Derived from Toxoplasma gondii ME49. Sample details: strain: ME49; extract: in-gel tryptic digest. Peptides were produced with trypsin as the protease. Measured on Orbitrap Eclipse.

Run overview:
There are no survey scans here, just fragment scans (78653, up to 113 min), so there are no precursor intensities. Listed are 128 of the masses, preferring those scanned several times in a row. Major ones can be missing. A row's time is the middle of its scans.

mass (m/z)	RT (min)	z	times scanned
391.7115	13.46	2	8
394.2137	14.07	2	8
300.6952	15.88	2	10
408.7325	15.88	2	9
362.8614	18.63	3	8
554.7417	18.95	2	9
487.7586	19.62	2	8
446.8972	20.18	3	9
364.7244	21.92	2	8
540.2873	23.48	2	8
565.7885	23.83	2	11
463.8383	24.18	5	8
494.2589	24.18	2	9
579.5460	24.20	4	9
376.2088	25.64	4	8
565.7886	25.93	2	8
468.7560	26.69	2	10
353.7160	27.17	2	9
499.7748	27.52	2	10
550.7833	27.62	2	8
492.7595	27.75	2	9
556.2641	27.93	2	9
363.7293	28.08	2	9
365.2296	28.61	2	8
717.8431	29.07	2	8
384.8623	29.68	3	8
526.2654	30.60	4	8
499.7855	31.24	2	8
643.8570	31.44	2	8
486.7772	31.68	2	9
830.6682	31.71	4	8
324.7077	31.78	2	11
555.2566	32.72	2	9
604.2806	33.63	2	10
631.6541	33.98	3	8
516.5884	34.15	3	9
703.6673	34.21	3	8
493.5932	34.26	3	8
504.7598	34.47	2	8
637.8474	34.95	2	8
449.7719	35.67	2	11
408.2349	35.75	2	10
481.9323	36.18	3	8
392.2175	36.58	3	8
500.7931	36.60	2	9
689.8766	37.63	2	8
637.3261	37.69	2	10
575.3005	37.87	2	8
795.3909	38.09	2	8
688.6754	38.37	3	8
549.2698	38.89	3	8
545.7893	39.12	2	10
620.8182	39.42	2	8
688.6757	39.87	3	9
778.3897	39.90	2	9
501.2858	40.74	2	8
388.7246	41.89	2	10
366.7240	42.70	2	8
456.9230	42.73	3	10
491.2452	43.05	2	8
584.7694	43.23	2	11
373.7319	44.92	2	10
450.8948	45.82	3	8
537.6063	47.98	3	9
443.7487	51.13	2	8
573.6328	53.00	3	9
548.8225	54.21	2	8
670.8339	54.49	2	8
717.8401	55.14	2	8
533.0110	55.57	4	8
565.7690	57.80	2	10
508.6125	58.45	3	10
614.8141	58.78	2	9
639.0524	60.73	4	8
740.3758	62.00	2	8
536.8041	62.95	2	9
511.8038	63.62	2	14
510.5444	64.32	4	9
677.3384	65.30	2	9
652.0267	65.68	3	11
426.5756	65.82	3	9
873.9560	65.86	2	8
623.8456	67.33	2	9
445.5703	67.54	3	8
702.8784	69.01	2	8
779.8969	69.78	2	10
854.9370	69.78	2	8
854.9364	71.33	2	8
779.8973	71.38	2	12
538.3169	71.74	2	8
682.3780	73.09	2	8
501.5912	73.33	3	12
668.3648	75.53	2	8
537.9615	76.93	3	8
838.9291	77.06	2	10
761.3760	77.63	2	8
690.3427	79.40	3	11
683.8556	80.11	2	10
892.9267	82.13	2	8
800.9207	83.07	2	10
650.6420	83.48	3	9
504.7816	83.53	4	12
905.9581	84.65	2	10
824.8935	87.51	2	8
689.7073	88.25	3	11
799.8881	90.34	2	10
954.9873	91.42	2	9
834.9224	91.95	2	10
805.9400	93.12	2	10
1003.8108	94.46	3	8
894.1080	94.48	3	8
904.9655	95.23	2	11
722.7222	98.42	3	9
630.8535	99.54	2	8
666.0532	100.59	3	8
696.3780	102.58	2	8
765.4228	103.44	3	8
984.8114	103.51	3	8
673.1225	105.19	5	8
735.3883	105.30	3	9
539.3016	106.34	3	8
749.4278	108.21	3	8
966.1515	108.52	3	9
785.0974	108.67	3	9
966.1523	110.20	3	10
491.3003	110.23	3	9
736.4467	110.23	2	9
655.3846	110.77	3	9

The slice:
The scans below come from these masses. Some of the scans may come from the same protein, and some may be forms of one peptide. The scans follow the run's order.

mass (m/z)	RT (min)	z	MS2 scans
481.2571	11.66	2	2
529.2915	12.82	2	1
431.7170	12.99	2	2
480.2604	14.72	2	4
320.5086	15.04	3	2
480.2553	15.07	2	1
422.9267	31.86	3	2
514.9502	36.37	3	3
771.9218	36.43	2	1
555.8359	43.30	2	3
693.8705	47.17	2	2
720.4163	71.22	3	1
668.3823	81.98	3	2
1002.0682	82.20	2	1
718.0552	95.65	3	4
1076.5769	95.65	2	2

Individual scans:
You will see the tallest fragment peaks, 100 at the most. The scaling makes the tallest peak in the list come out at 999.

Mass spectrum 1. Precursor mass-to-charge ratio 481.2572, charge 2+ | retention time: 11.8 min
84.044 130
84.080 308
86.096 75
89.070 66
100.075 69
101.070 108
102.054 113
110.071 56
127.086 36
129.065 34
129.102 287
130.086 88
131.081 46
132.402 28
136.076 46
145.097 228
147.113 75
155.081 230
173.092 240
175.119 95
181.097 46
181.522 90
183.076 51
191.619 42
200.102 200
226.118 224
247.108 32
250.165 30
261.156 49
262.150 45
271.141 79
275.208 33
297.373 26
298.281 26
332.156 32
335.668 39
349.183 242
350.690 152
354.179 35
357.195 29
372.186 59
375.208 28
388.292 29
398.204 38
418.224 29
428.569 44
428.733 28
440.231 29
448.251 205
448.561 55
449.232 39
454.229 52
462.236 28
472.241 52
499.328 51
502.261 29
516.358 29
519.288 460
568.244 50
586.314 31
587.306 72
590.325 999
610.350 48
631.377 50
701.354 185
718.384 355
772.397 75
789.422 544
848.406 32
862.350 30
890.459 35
Labelled peaks: 175.119 y1 | 262.150 y2 | 349.183 y3 | 448.251 y4 | 519.288 y5 | 590.325 y6 | 718.384 y7 | 789.422 y8 | 173.092 b2 | 372.186 b4 | 332.156 y3-NH3 | 502.261 y5-NH3 | 701.354 y7-NH3 | 350.690 y7-H2O^2+ | 772.397 y8-NH3 | 155.081 b2-H2O | 226.118 b3-H2O | 354.179 b4-H2O | 145.097 a2 | 200.102 int(AQ) | 271.141 int(AQA) | 84.044 immonium Q-NH3 | 101.070 immonium Q
Candidate peptides: {"ATAQAAVSSR": "confident, 99%"}
Protein: Uncharacterized protein (TGME49_239400, A0A125YXW8)

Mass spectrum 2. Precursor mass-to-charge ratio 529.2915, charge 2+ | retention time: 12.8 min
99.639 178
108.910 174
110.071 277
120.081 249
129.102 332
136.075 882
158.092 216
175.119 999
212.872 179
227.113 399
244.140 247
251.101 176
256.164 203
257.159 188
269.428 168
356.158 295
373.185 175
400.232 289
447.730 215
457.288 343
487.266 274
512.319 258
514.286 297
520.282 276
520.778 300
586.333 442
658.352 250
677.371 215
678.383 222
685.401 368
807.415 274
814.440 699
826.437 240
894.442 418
Labelled peaks: 175.119 y1 | 400.232 y4 | 487.266 y5 | 586.333 y6 | 685.401 y7 | 814.440 y8 | 244.140 b2 | 373.185 b3 | 658.352 b6 | 826.437 b8 | 158.092 y1-NH3 | 227.113 b2-NH3 | 356.158 b3-NH3 | 520.282 p-H2O^2+ | 520.778 p-NH3^2+
Candidate peptides: {"SREVVSPAGR": "confident, 99%"}
Protein: Uncharacterized protein (TGME49_239400, A0A125YXW8)

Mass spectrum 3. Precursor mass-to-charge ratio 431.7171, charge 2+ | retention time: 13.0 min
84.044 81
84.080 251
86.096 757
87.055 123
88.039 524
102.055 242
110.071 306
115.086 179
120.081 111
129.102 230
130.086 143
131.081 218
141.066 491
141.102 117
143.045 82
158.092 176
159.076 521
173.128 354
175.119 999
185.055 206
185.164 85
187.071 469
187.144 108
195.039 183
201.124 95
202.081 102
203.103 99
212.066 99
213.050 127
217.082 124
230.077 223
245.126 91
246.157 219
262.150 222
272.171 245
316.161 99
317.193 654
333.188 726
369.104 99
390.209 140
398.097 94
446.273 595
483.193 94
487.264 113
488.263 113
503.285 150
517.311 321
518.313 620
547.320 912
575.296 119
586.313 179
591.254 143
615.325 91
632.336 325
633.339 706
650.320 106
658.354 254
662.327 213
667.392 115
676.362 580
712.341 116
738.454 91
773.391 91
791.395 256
Labelled peaks: 175.119 y1 | 262.150 y2 | 333.188 y3 | 446.273 y4 | 547.320 y5 | 676.362 y6 | 791.395 y7 | 187.071 b2 | 158.092 y1-NH3 | 245.126 y2-NH3 | 316.161 y3-NH3 | 658.354 y6-H2O | 159.076 a2 | 84.044 immonium E-H2O | 86.096 immonium L/I | 88.039 immonium D | 102.055 immonium E
Candidate peptides: {"ADETLASR": "confident, 99%"}
Protein: Uncharacterized protein (TGME49_239400, A0A125YXW8)

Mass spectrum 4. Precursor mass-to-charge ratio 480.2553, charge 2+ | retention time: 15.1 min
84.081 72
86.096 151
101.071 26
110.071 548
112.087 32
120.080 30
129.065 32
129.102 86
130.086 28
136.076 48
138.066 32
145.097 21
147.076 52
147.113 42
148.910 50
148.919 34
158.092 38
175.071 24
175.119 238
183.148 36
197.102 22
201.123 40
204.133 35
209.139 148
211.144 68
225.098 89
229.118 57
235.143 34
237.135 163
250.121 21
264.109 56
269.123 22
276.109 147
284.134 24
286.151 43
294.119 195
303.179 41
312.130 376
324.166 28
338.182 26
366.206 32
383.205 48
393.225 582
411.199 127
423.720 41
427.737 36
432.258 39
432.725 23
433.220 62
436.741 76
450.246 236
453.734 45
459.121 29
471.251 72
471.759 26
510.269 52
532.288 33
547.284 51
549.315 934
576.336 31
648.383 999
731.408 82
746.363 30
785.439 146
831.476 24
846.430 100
Labelled peaks: 175.119 y1 | 303.179 y2 | 450.246 y3 | 549.315 y4 | 648.383 y5 | 785.439 y6 | 393.225 y6^2+ | 436.741 y7^2+ | 175.071 b2 | 312.130 b3 | 411.199 b4 | 510.269 b5 | 158.092 y1-NH3 | 286.151 y2-NH3 | 433.220 y3-NH3 | 532.288 y4-NH3 | 427.737 y7-H2O^2+ | 294.119 b3-H2O | 147.076 a2 | 284.134 a3 | 383.205 a4 | 471.251 p-H2O^2+ | 197.102 int(SH-CO) | 209.139 int(HV-CO) | 225.098 int(SH) | 237.135 int(HV) | 324.166 int(SHV) | 101.071 immonium Q | 110.071 immonium H | 112.087 immonium R-NH3 | 120.080 immonium F
Candidate peptides: {"SSHVVFQR": "confident, 99%"}
Protein: Uncharacterized protein (TGME49_239400, A0A125YXW8)
Further peaks fit a co-eluting peptide: IDALDKER (2+), giving 229.118 b2 | 432.258 y3 | 547.284 y4 | 731.408 y6 | 846.430 y7

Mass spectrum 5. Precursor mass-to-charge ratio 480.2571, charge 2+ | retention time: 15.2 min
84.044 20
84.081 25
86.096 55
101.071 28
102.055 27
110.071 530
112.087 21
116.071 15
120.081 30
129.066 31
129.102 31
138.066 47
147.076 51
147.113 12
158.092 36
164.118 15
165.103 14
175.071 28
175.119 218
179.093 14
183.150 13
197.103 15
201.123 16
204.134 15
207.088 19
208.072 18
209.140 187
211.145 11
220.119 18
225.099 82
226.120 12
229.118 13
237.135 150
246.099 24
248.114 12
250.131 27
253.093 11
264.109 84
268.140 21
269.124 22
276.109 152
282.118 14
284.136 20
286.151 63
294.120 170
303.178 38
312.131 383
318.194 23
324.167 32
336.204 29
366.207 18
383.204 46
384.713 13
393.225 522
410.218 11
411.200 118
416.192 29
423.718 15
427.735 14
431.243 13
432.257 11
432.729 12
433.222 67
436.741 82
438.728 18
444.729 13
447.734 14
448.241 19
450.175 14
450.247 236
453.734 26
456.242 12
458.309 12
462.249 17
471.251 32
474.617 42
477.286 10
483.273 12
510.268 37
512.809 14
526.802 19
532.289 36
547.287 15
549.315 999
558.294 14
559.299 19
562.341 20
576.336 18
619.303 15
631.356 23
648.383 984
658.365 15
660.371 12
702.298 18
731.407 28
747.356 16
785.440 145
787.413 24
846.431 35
Same precursor as scan 4 and at about the same time. Shared peaks include scan 4's y1, y2, y3, y4, y5, y6, y6^2+ and y7^2+.
Labelled peaks: 175.119 y1 | 303.178 y2 | 450.247 y3 | 549.315 y4 | 648.383 y5 | 785.440 y6 | 393.225 y6^2+ | 436.741 y7^2+ | 175.071 b2 | 312.131 b3 | 411.200 b4 | 510.268 b5 | 158.092 y1-NH3 | 286.151 y2-NH3 | 433.222 y3-NH3 | 532.289 y4-NH3 | 631.356 y5-NH3 | 384.713 y6-NH3^2+ | 427.735 y7-H2O^2+ | 294.120 b3-H2O | 147.076 a2 | 284.136 a3 | 383.204 a4 | 471.251 p-H2O^2+ | 197.103 int(SH-CO) | 207.088 int(SH-H2O) | 209.140 int(HV-CO) | 225.099 int(SH) | 237.135 int(HV) | 324.167 int(SHV) | 336.204 int(HVV) | 483.273 int(HVVF) | 84.044 immonium Q-NH3 | 101.071 immonium Q | 110.071 immonium H | 112.087 immonium R-NH3 | 120.081 immonium F
Candidate peptides: {"SSHVVFQR": "confident, 99%"}
Protein: Uncharacterized protein (TGME49_239400, A0A125YXW8)
Further peaks fit a co-eluting peptide: IDALDKER (2+), giving 229.118 b2 | 432.257 y3 | 547.287 y4 | 660.371 y5 | 731.407 y6 | 846.431 y7

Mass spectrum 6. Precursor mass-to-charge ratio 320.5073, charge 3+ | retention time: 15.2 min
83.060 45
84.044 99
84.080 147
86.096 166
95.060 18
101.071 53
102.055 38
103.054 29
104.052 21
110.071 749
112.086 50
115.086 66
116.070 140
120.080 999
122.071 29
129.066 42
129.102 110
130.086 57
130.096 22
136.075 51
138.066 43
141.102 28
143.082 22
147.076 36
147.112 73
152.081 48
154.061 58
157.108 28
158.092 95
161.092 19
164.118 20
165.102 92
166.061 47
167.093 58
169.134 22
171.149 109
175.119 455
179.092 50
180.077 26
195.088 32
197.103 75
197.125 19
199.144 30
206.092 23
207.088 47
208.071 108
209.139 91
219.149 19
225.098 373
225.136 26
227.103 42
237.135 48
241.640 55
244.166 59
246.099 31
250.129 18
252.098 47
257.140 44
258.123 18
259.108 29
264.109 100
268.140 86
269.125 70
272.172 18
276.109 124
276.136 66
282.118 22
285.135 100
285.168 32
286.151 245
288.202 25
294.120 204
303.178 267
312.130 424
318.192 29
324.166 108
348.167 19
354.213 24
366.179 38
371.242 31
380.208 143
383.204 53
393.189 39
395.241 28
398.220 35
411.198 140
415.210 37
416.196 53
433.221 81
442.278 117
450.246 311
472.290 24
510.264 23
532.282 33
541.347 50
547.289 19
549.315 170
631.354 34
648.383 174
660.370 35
Same neutral mass as scan 5, at another charge and at about the same time. The peaks in common include scan 5's b3, b4, b5, y1, y2, y3, y4 and y5.
Labelled peaks: 175.119 y1 | 303.178 y2 | 450.246 y3 | 549.315 y4 | 648.383 y5 | 312.130 b3 | 411.198 b4 | 510.264 b5 | 157.108 y1-H2O | 158.092 y1-NH3 | 285.168 y2-H2O | 286.151 y2-NH3 | 433.221 y3-NH3 | 631.354 y5-NH3 | 294.120 b3-H2O | 393.189 b4-H2O | 147.076 a2 | 383.204 a4 | 171.149 int(VV-CO) | 197.103 int(SH-CO) | 199.144 int(VV) | 207.088 int(SH-H2O) | 209.139 int(HV-CO) | 225.098 int(SH) | 237.135 int(HV) | 276.136 int(FQ) | 324.166 int(SHV) | 84.044 immonium Q-NH3 | 101.071 immonium Q | 110.071 immonium H | 112.086 immonium R-NH3 | 120.080 immonium F
Candidate peptides: {"SSHVVFQR": "confident, 98%"}
Protein: Uncharacterized protein (TGME49_239400, A0A125YXW8)

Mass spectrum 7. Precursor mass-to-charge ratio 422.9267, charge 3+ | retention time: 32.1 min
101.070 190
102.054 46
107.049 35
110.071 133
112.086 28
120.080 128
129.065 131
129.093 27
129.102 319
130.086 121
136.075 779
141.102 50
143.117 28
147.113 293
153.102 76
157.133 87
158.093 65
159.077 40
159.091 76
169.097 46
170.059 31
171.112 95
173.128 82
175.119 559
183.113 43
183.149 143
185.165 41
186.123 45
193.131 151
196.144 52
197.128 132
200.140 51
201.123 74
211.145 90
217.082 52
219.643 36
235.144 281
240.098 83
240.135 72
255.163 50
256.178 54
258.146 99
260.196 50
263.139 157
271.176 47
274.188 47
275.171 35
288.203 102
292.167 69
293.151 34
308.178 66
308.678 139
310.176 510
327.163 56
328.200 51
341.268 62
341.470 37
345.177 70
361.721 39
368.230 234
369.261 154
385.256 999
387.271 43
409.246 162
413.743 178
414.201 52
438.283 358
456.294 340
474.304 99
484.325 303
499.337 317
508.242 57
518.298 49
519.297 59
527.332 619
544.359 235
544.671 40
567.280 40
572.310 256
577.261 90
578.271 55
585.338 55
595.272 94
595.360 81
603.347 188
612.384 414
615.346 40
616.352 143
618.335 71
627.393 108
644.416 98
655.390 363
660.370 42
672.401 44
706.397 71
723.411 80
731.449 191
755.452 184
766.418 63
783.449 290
Labelled peaks: 175.119 y1 | 288.203 y2 | 385.256 y3 | 193.131 y3^2+ | 484.325 y4 | 612.384 y5 | 256.178 b2 | 369.261 b3 | 456.294 b4 | 527.332 b5 | 655.390 b6 | 328.200 b6^2+ | 783.449 b7 | 158.093 y1-NH3 | 271.176 y2-NH3 | 368.230 y3-NH3 | 595.360 y5-NH3 | 723.411 y6-NH3 | 120.080 b2-NH3^2+ | 438.283 b4-H2O | 219.643 b4-H2O^2+ | 255.163 b5-H2O^2+ | 766.418 b7-NH3 | 341.268 a3 | 499.337 a5 | 627.393 a6 | 755.452 a7 | 159.077 int(SA) | 173.128 int(LS-CO) | 183.113 int(LS-H2O) | 183.149 int(PL-CO) | 197.128 int(VP) | 201.123 int(LS) | 211.145 int(PL) | 101.070 immonium Q | 112.086 immonium R-NH3
Candidate peptides: {"RVLSAQQVPLR": "confident, 99%"}
Protein: Uncharacterized protein (TGME49_239400, A0A125YXW8)

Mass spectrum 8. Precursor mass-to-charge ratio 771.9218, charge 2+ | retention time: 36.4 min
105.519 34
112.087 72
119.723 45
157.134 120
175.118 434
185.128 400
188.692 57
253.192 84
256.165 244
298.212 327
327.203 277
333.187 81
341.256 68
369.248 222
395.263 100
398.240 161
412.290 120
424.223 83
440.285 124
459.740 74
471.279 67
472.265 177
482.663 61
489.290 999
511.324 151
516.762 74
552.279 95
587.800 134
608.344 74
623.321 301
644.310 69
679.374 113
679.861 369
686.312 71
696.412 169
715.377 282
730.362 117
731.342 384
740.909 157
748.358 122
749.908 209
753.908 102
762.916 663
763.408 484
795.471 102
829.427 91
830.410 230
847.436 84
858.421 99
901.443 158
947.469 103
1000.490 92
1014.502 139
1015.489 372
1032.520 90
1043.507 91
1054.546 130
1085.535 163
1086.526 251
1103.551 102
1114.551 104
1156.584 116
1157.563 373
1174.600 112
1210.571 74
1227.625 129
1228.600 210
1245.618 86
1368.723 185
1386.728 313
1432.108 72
Labelled peaks: 175.118 y1 | 489.290 y4 | 748.358 y7 | 847.436 y8 | 424.223 y8^2+ | 459.740 y9^2+ | 1032.520 y10 | 516.762 y10^2+ | 1103.551 y11 | 552.279 y11^2+ | 1174.600 y12 | 587.800 y12^2+ | 1245.618 y13 | 623.321 y13^2+ | 679.861 y14^2+ | 715.377 y15^2+ | 185.128 b2 | 298.212 b3 | 369.248 b4 | 440.285 b5 | 511.324 b6 | 696.412 b8 | 795.471 b9 | 1054.546 b12 | 1368.723 b15 | 471.279 y4-H2O | 472.265 y4-NH3 | 644.310 y6-NH3 | 730.362 y7-H2O | 731.342 y7-NH3 | 829.427 y8-H2O | 830.410 y8-NH3 | 901.443 y9-NH3 | 1014.502 y10-H2O | 1015.489 y10-NH3 | 1085.535 y11-H2O | 1086.526 y11-NH3 | 1156.584 y12-H2O | 1157.563 y12-NH3 | 1227.625 y13-H2O | 1228.600 y13-NH3 | 608.344 b7-NH3 | 679.374 b8-NH3 | 157.134 a2 | 341.256 a4 | 412.290 a5 | 762.916 p-H2O^2+ | 763.408 p-NH3^2+ | 256.165 int(ALA) | 327.203 int(ALAA) | 112.087 immonium R-NH3
Candidate peptides: {"LALAAANAVSGDGTRR": "confident, 99%"}
Protein: Uncharacterized protein (TGME49_239400, A0A125YXW8)

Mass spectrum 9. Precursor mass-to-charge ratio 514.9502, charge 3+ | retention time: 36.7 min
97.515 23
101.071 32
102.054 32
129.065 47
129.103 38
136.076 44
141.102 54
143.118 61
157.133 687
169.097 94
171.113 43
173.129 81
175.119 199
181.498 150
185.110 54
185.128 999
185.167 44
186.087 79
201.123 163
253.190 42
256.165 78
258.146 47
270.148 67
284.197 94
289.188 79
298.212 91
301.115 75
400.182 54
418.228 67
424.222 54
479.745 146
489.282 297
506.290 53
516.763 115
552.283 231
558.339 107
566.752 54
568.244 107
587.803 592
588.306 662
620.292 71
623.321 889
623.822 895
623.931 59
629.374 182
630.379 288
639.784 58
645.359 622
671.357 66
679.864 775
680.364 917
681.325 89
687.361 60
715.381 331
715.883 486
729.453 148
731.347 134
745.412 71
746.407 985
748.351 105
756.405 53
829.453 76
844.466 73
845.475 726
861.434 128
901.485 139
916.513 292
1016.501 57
Same neutral mass as scan 8, in a different charge state and at about the same time. Shared peaks include scan 8's y4, y8^2+, y10^2+, y11^2+, y12^2+, y13^2+, y14^2+ and y15^2+.
Labelled peaks: 175.119 y1 | 489.282 y4 | 424.222 y8^2+ | 516.763 y10^2+ | 552.283 y11^2+ | 587.803 y12^2+ | 623.321 y13^2+ | 679.864 y14^2+ | 715.381 y15^2+ | 185.128 b2 | 298.212 b3 | 731.347 y7-NH3 | 671.357 y14-NH3^2+ | 157.133 a2 | 256.165 int(ALA) | 258.146 int(AVS) | 588.306 y12^2+ isotope | 623.822 y13^2+ isotope | 680.364 y14^2+ isotope | 715.883 y15^2+ isotope
Candidate peptides: {"LALAAANAVSGDGTRR": "confident, 99%"}
Protein: Uncharacterized protein (TGME49_239400, A0A125YXW8)
Further peaks fit a co-eluting peptide: LAVTGVAEAAK (2+), giving 284.197 b3 | 289.188 y3 | 418.228 y4 | 645.359 y7 | 746.407 y8 | 845.475 y9 | 916.513 y10

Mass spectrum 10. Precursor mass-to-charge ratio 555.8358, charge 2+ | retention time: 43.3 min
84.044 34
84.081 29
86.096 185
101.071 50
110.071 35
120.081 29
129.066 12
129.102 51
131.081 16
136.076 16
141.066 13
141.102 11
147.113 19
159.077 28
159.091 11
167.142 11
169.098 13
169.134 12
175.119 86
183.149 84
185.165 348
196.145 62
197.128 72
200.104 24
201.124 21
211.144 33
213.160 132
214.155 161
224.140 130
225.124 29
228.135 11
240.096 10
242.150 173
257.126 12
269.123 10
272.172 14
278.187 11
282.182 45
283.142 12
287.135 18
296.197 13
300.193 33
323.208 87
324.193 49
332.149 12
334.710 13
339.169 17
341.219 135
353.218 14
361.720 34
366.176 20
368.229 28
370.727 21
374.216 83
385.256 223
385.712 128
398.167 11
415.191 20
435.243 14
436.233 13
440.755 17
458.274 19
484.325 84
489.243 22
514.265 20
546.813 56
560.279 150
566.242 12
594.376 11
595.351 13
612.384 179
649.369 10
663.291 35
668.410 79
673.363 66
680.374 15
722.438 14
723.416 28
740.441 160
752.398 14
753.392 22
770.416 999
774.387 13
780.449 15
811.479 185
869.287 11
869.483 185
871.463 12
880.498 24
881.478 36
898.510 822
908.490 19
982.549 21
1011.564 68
Compared with scan 7, the neutral mass is about 156.10 Da lighter. Shared peaks include that scan's y1, y3, y4 and y5. Moved by the same mass: scan 7's b3 to 213.160 (b2 here), b4 to 300.193 (b3 here).
Labelled peaks: 175.119 y1 | 385.256 y3 | 484.325 y4 | 612.384 y5 | 740.441 y6 | 370.727 y6^2+ | 811.479 y7 | 898.510 y8 | 213.160 b2 | 300.193 b3 | 368.229 y3-NH3 | 595.351 y5-NH3 | 723.416 y6-NH3 | 880.498 y8-H2O | 881.478 y8-NH3 | 440.755 y8-H2O^2+ | 282.182 b3-H2O | 353.218 b4-H2O | 185.165 a2 | 131.081 int(SA-CO) | 141.066 int(SA-H2O) | 159.077 int(SA) | 169.134 int(VP-CO) | 183.149 int(PL-CO) | 197.128 int(VP) | 200.104 int(AQ) | 201.124 int(LS) | 211.144 int(PL) | 228.135 int(QV) | 257.126 int(QQ) | 269.123 int(SAQ-H2O) | 287.135 int(SAQ) | 84.044 immonium Q-NH3 | 86.096 immonium L/I | 101.071 immonium Q
Candidate peptides: {"VLSAQQVPLR": "confident, 99%"}
Protein: Uncharacterized protein (TGME49_239400, A0A125YXW8)
Further peaks fit a co-eluting peptide: QLVPIADQAR (2+), giving 242.150 b2 | 341.219 b3 | 374.216 y3 | 489.243 y4 | 560.279 y5 | 673.363 y6 | 770.416 y7 | 869.483 y8

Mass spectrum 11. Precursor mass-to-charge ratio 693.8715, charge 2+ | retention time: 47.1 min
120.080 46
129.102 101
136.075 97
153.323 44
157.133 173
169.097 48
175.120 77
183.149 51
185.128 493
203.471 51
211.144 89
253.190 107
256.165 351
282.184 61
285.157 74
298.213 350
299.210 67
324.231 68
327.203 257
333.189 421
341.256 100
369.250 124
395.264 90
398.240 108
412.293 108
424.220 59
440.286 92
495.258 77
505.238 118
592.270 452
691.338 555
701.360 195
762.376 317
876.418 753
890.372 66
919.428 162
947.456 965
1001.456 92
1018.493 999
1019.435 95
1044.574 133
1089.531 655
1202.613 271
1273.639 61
Compared with scan 9, this peptide measures about 156.10 Da lighter. Shared peaks include scan 9's b2, b3 and y1. Shifted by that mass: scan 9's y4 to 333.189 (y3 here).
Labelled peaks: 175.120 y1 | 333.189 y3 | 505.238 y5 | 592.270 y6 | 691.338 y7 | 762.376 y8 | 876.418 y9 | 947.456 y10 | 1018.493 y11 | 1089.531 y12 | 1202.613 y13 | 185.128 b2 | 298.213 b3 | 369.250 b4 | 440.286 b5 | 157.133 a2 | 341.256 a4 | 412.293 a5 | 256.165 int(ALA) | 285.157 int(NAV) | 327.203 int(ALAA)
Candidate peptides: {"LALAAANAVSGDGTR": "confident, 99%"}
Protein: Uncharacterized protein (TGME49_239400, A0A125YXW8)

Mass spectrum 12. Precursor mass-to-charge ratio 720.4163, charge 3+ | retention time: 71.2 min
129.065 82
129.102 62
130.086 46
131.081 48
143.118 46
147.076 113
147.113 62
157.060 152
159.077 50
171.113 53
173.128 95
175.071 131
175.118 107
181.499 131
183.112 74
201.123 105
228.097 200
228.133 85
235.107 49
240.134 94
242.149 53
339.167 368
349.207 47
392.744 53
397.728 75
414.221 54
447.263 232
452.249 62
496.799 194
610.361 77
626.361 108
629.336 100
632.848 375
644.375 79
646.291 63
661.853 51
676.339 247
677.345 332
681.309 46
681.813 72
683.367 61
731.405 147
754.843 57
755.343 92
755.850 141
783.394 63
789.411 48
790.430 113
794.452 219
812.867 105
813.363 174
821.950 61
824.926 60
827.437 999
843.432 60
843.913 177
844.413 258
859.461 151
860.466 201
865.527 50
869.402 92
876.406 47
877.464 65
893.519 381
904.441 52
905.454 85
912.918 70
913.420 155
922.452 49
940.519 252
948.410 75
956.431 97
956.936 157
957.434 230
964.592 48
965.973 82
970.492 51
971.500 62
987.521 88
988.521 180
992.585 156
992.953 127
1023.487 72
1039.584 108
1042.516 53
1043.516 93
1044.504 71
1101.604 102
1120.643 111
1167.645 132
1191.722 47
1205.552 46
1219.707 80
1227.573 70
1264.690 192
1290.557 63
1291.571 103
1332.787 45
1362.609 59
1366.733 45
Labelled peaks: 175.118 y1 | 629.336 y5 | 827.437 y7 | 414.221 y7^2+ | 940.519 y8 | 1039.584 y9 | 1167.645 y10 | 626.361 b6 | 794.452 b8 | 397.728 b8^2+ | 893.519 b9 | 447.263 b9^2+ | 992.585 b10 | 496.799 b10^2+ | 1120.643 b11 | 1219.707 b12 | 610.361 b12^2+ | 1332.787 b13 | 865.527 a9 | 964.592 a10 | 1191.722 a12 | 240.134 int(APA)
Candidate peptides: {"RTLPSAPAVVQVLPTPQTQR": "fairly confident, 90%"}
Protein: Uncharacterized protein (TGME49_239400, A0A125YXW8)

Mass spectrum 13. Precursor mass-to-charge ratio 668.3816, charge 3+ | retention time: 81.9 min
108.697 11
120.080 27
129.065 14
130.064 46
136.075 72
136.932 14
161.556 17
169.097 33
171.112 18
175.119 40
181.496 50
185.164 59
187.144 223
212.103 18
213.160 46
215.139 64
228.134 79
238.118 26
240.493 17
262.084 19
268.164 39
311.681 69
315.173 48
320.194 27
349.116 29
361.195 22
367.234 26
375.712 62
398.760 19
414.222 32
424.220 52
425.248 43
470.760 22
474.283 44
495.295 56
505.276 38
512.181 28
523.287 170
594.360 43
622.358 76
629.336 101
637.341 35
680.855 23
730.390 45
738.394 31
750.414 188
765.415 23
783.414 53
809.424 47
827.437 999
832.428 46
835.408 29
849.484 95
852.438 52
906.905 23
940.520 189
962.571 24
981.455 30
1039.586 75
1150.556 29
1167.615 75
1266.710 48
Compared with scan 12, this peptide measures about 156.10 Da lighter. Recurring here: that scan's y1, y5, y7, y7^2+, y8 and y9.
Labelled peaks: 175.119 y1 | 629.336 y5 | 315.173 y5^2+ | 730.390 y6 | 827.437 y7 | 414.222 y7^2+ | 940.520 y8 | 470.760 y8^2+ | 1039.586 y9 | 1266.710 y11 | 215.139 b2 | 809.424 y7-H2O | 187.144 a2 | 169.097 int(AP) | 171.112 int(AV) | 185.164 int(VL-CO) | 213.160 int(VL) | 228.134 int(VQ) | 268.164 int(PAV) | 367.234 int(PAVV) | 424.220 int(PTPQ) | 495.295 int(PAVVQ) | 523.287 int(PSAPAV) | 594.360 int(PAVVQV)
Candidate peptides: {"TLPSAPAVVQVLPTPQTQR": "fairly confident, 90%"}
Protein: Uncharacterized protein (TGME49_239400, A0A125YXW8)

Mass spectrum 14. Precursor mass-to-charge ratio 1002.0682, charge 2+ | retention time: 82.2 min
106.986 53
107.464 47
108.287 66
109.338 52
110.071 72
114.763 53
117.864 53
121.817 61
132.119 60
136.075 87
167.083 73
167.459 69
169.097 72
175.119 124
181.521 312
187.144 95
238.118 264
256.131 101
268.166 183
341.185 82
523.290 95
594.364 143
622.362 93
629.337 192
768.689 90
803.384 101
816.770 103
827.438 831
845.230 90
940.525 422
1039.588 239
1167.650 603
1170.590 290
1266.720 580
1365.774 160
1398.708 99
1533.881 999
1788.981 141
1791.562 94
Same neutral mass as scan 13, in a different charge state and at about the same time. Recurring here: scan 13's y1, y5, y7, y8, y9 and y11.
Labelled peaks: 175.119 y1 | 629.337 y5 | 827.438 y7 | 940.525 y8 | 1039.588 y9 | 1167.650 y10 | 1266.720 y11 | 1365.774 y12 | 1533.881 y14 | 1788.981 y17 | 187.144 a2 | 169.097 int(AP) | 238.118 int(PSA-H2O) | 256.131 int(PSA) | 268.166 int(PAV) | 523.290 int(PSAPAV) | 594.364 int(PAVVQV)
Candidate peptides: {"TLPSAPAVVQVLPTPQTQR": "confident, 99%"}
Protein: Uncharacterized protein (TGME49_239400, A0A125YXW8)

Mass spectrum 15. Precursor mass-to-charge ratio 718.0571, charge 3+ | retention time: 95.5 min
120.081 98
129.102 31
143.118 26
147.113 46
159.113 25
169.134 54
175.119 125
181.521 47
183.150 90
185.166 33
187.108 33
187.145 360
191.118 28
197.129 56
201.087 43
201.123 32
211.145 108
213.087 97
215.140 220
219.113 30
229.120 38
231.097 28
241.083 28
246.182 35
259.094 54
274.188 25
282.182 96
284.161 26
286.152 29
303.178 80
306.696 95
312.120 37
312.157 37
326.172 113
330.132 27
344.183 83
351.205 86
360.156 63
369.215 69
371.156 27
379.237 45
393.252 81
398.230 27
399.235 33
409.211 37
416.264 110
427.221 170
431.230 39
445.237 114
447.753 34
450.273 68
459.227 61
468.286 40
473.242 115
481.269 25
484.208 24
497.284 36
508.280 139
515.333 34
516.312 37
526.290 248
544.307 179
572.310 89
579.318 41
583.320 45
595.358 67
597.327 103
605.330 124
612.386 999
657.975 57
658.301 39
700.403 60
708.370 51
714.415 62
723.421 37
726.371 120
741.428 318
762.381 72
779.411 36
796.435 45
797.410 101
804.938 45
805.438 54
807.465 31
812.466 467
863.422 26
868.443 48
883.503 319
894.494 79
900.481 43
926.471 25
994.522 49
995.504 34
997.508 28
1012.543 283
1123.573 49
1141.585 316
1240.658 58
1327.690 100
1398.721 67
Labelled peaks: 175.119 y1 | 303.178 y2 | 416.264 y3 | 515.333 y4 | 612.386 y5 | 306.696 y5^2+ | 741.428 y6 | 812.466 y7 | 883.503 y8 | 1012.543 y9 | 1141.585 y10 | 1240.658 y11 | 1327.690 y12 | 1398.721 y13 | 804.938 y15^2+ | 215.140 b2 | 344.183 b3 | 286.152 y2-NH3 | 399.235 y3-NH3 | 595.358 y5-NH3 | 723.421 y6-H2O | 1123.573 y10-H2O | 197.129 b2-H2O | 326.172 b3-H2O | 427.221 b4-H2O | 526.290 b5-H2O | 807.465 b8-H2O | 894.494 b9-H2O | 187.145 a2 | 159.113 int(SV-CO) | 183.150 int(PL-CO) | 187.108 int(SV) | 201.087 int(EA) | 201.123 int(TV) | 211.145 int(PL) | 213.087 int(ET-H2O) | 229.120 int(VE) | 231.097 int(ET) | 241.083 int(EE-H2O) | 259.094 int(EE) | 282.182 int(PLA) | 312.120 int(EEA-H2O) | 330.132 int(EEA) | 369.215 int(PLAS) | 468.286 int(PLASV) | 597.327 int(PLASVE) | 805.438 y15^2+ isotope
Candidate peptides: {"TLETVPLASVEEAAEPVLQR": "confident, 99%"}
Protein: Uncharacterized protein (TGME49_239400, A0A125YXW8)

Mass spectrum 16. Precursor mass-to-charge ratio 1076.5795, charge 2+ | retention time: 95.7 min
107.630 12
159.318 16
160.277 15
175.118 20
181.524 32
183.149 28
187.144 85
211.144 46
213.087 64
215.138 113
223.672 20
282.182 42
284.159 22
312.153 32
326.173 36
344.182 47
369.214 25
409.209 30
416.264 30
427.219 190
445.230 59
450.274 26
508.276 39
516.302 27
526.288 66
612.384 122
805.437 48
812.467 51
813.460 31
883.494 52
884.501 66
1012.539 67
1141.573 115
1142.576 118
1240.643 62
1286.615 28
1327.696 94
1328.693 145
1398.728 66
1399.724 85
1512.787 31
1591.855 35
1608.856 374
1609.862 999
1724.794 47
Same neutral mass as scan 15, in a different charge state and at about the same time. Recurring here: that scan's y5, y7, y8, y9, y10, y11, y12 and y13.
Labelled peaks: 175.118 y1 | 416.264 y3 | 612.384 y5 | 812.467 y7 | 883.494 y8 | 1012.539 y9 | 1141.573 y10 | 1240.643 y11 | 1327.696 y12 | 1398.728 y13 | 1608.856 y15 | 215.138 b2 | 344.182 b3 | 445.230 b4 | 1591.855 y15-NH3 | 326.173 b3-H2O | 427.219 b4-H2O | 526.288 b5-H2O | 187.144 a2 | 183.149 int(PL-CO) | 211.144 int(PL) | 282.182 int(PLA) | 369.214 int(PLAS) | 1142.576 y10 isotope | 1328.693 y12 isotope | 1399.724 y13 isotope
Candidate peptides: {"TLETVPLASVEEAAEPVLQR": "confident, 99%"}
Protein: Uncharacterized protein (TGME49_239400, A0A125YXW8)

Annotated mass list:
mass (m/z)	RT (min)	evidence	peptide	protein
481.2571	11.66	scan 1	ATAQAAVSSR	Uncharacterized protein (A0A125YXW8)
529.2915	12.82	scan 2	SREVVSPAGR	Uncharacterized protein (A0A125YXW8)
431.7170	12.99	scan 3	ADETLASR	Uncharacterized protein (A0A125YXW8)
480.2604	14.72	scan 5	SSHVVFQR	Uncharacterized protein (A0A125YXW8)
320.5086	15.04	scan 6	SSHVVFQR	Uncharacterized protein (A0A125YXW8)
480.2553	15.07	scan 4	SSHVVFQR	Uncharacterized protein (A0A125YXW8)
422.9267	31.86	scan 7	RVLSAQQVPLR	Uncharacterized protein (A0A125YXW8)
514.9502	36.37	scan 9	LALAAANAVSGDGTRR	Uncharacterized protein (A0A125YXW8)
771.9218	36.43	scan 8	LALAAANAVSGDGTRR	Uncharacterized protein (A0A125YXW8)
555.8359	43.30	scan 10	VLSAQQVPLR	Uncharacterized protein (A0A125YXW8)
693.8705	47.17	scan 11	LALAAANAVSGDGTR	Uncharacterized protein (A0A125YXW8)
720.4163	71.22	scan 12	RTLPSAPAVVQVLPTPQTQR	Uncharacterized protein (A0A125YXW8)
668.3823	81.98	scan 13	TLPSAPAVVQVLPTPQTQR	Uncharacterized protein (A0A125YXW8)
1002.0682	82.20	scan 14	TLPSAPAVVQVLPTPQTQR	Uncharacterized protein (A0A125YXW8)
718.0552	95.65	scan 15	TLETVPLASVEEAAEPVLQR	Uncharacterized protein (A0A125YXW8)
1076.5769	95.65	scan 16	TLETVPLASVEEAAEPVLQR	Uncharacterized protein (A0A125YXW8)

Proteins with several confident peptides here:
- Scans 1, 2, 3, 4, 5, 6, 7, 8, 9, 10, 11, 12, 13, 14, 15 and 16: 11 peptides of Uncharacterized protein (TGME49_239400, A0A125YXW8). These scans cover residues 214-260 and 279-334 of its 1265 residues.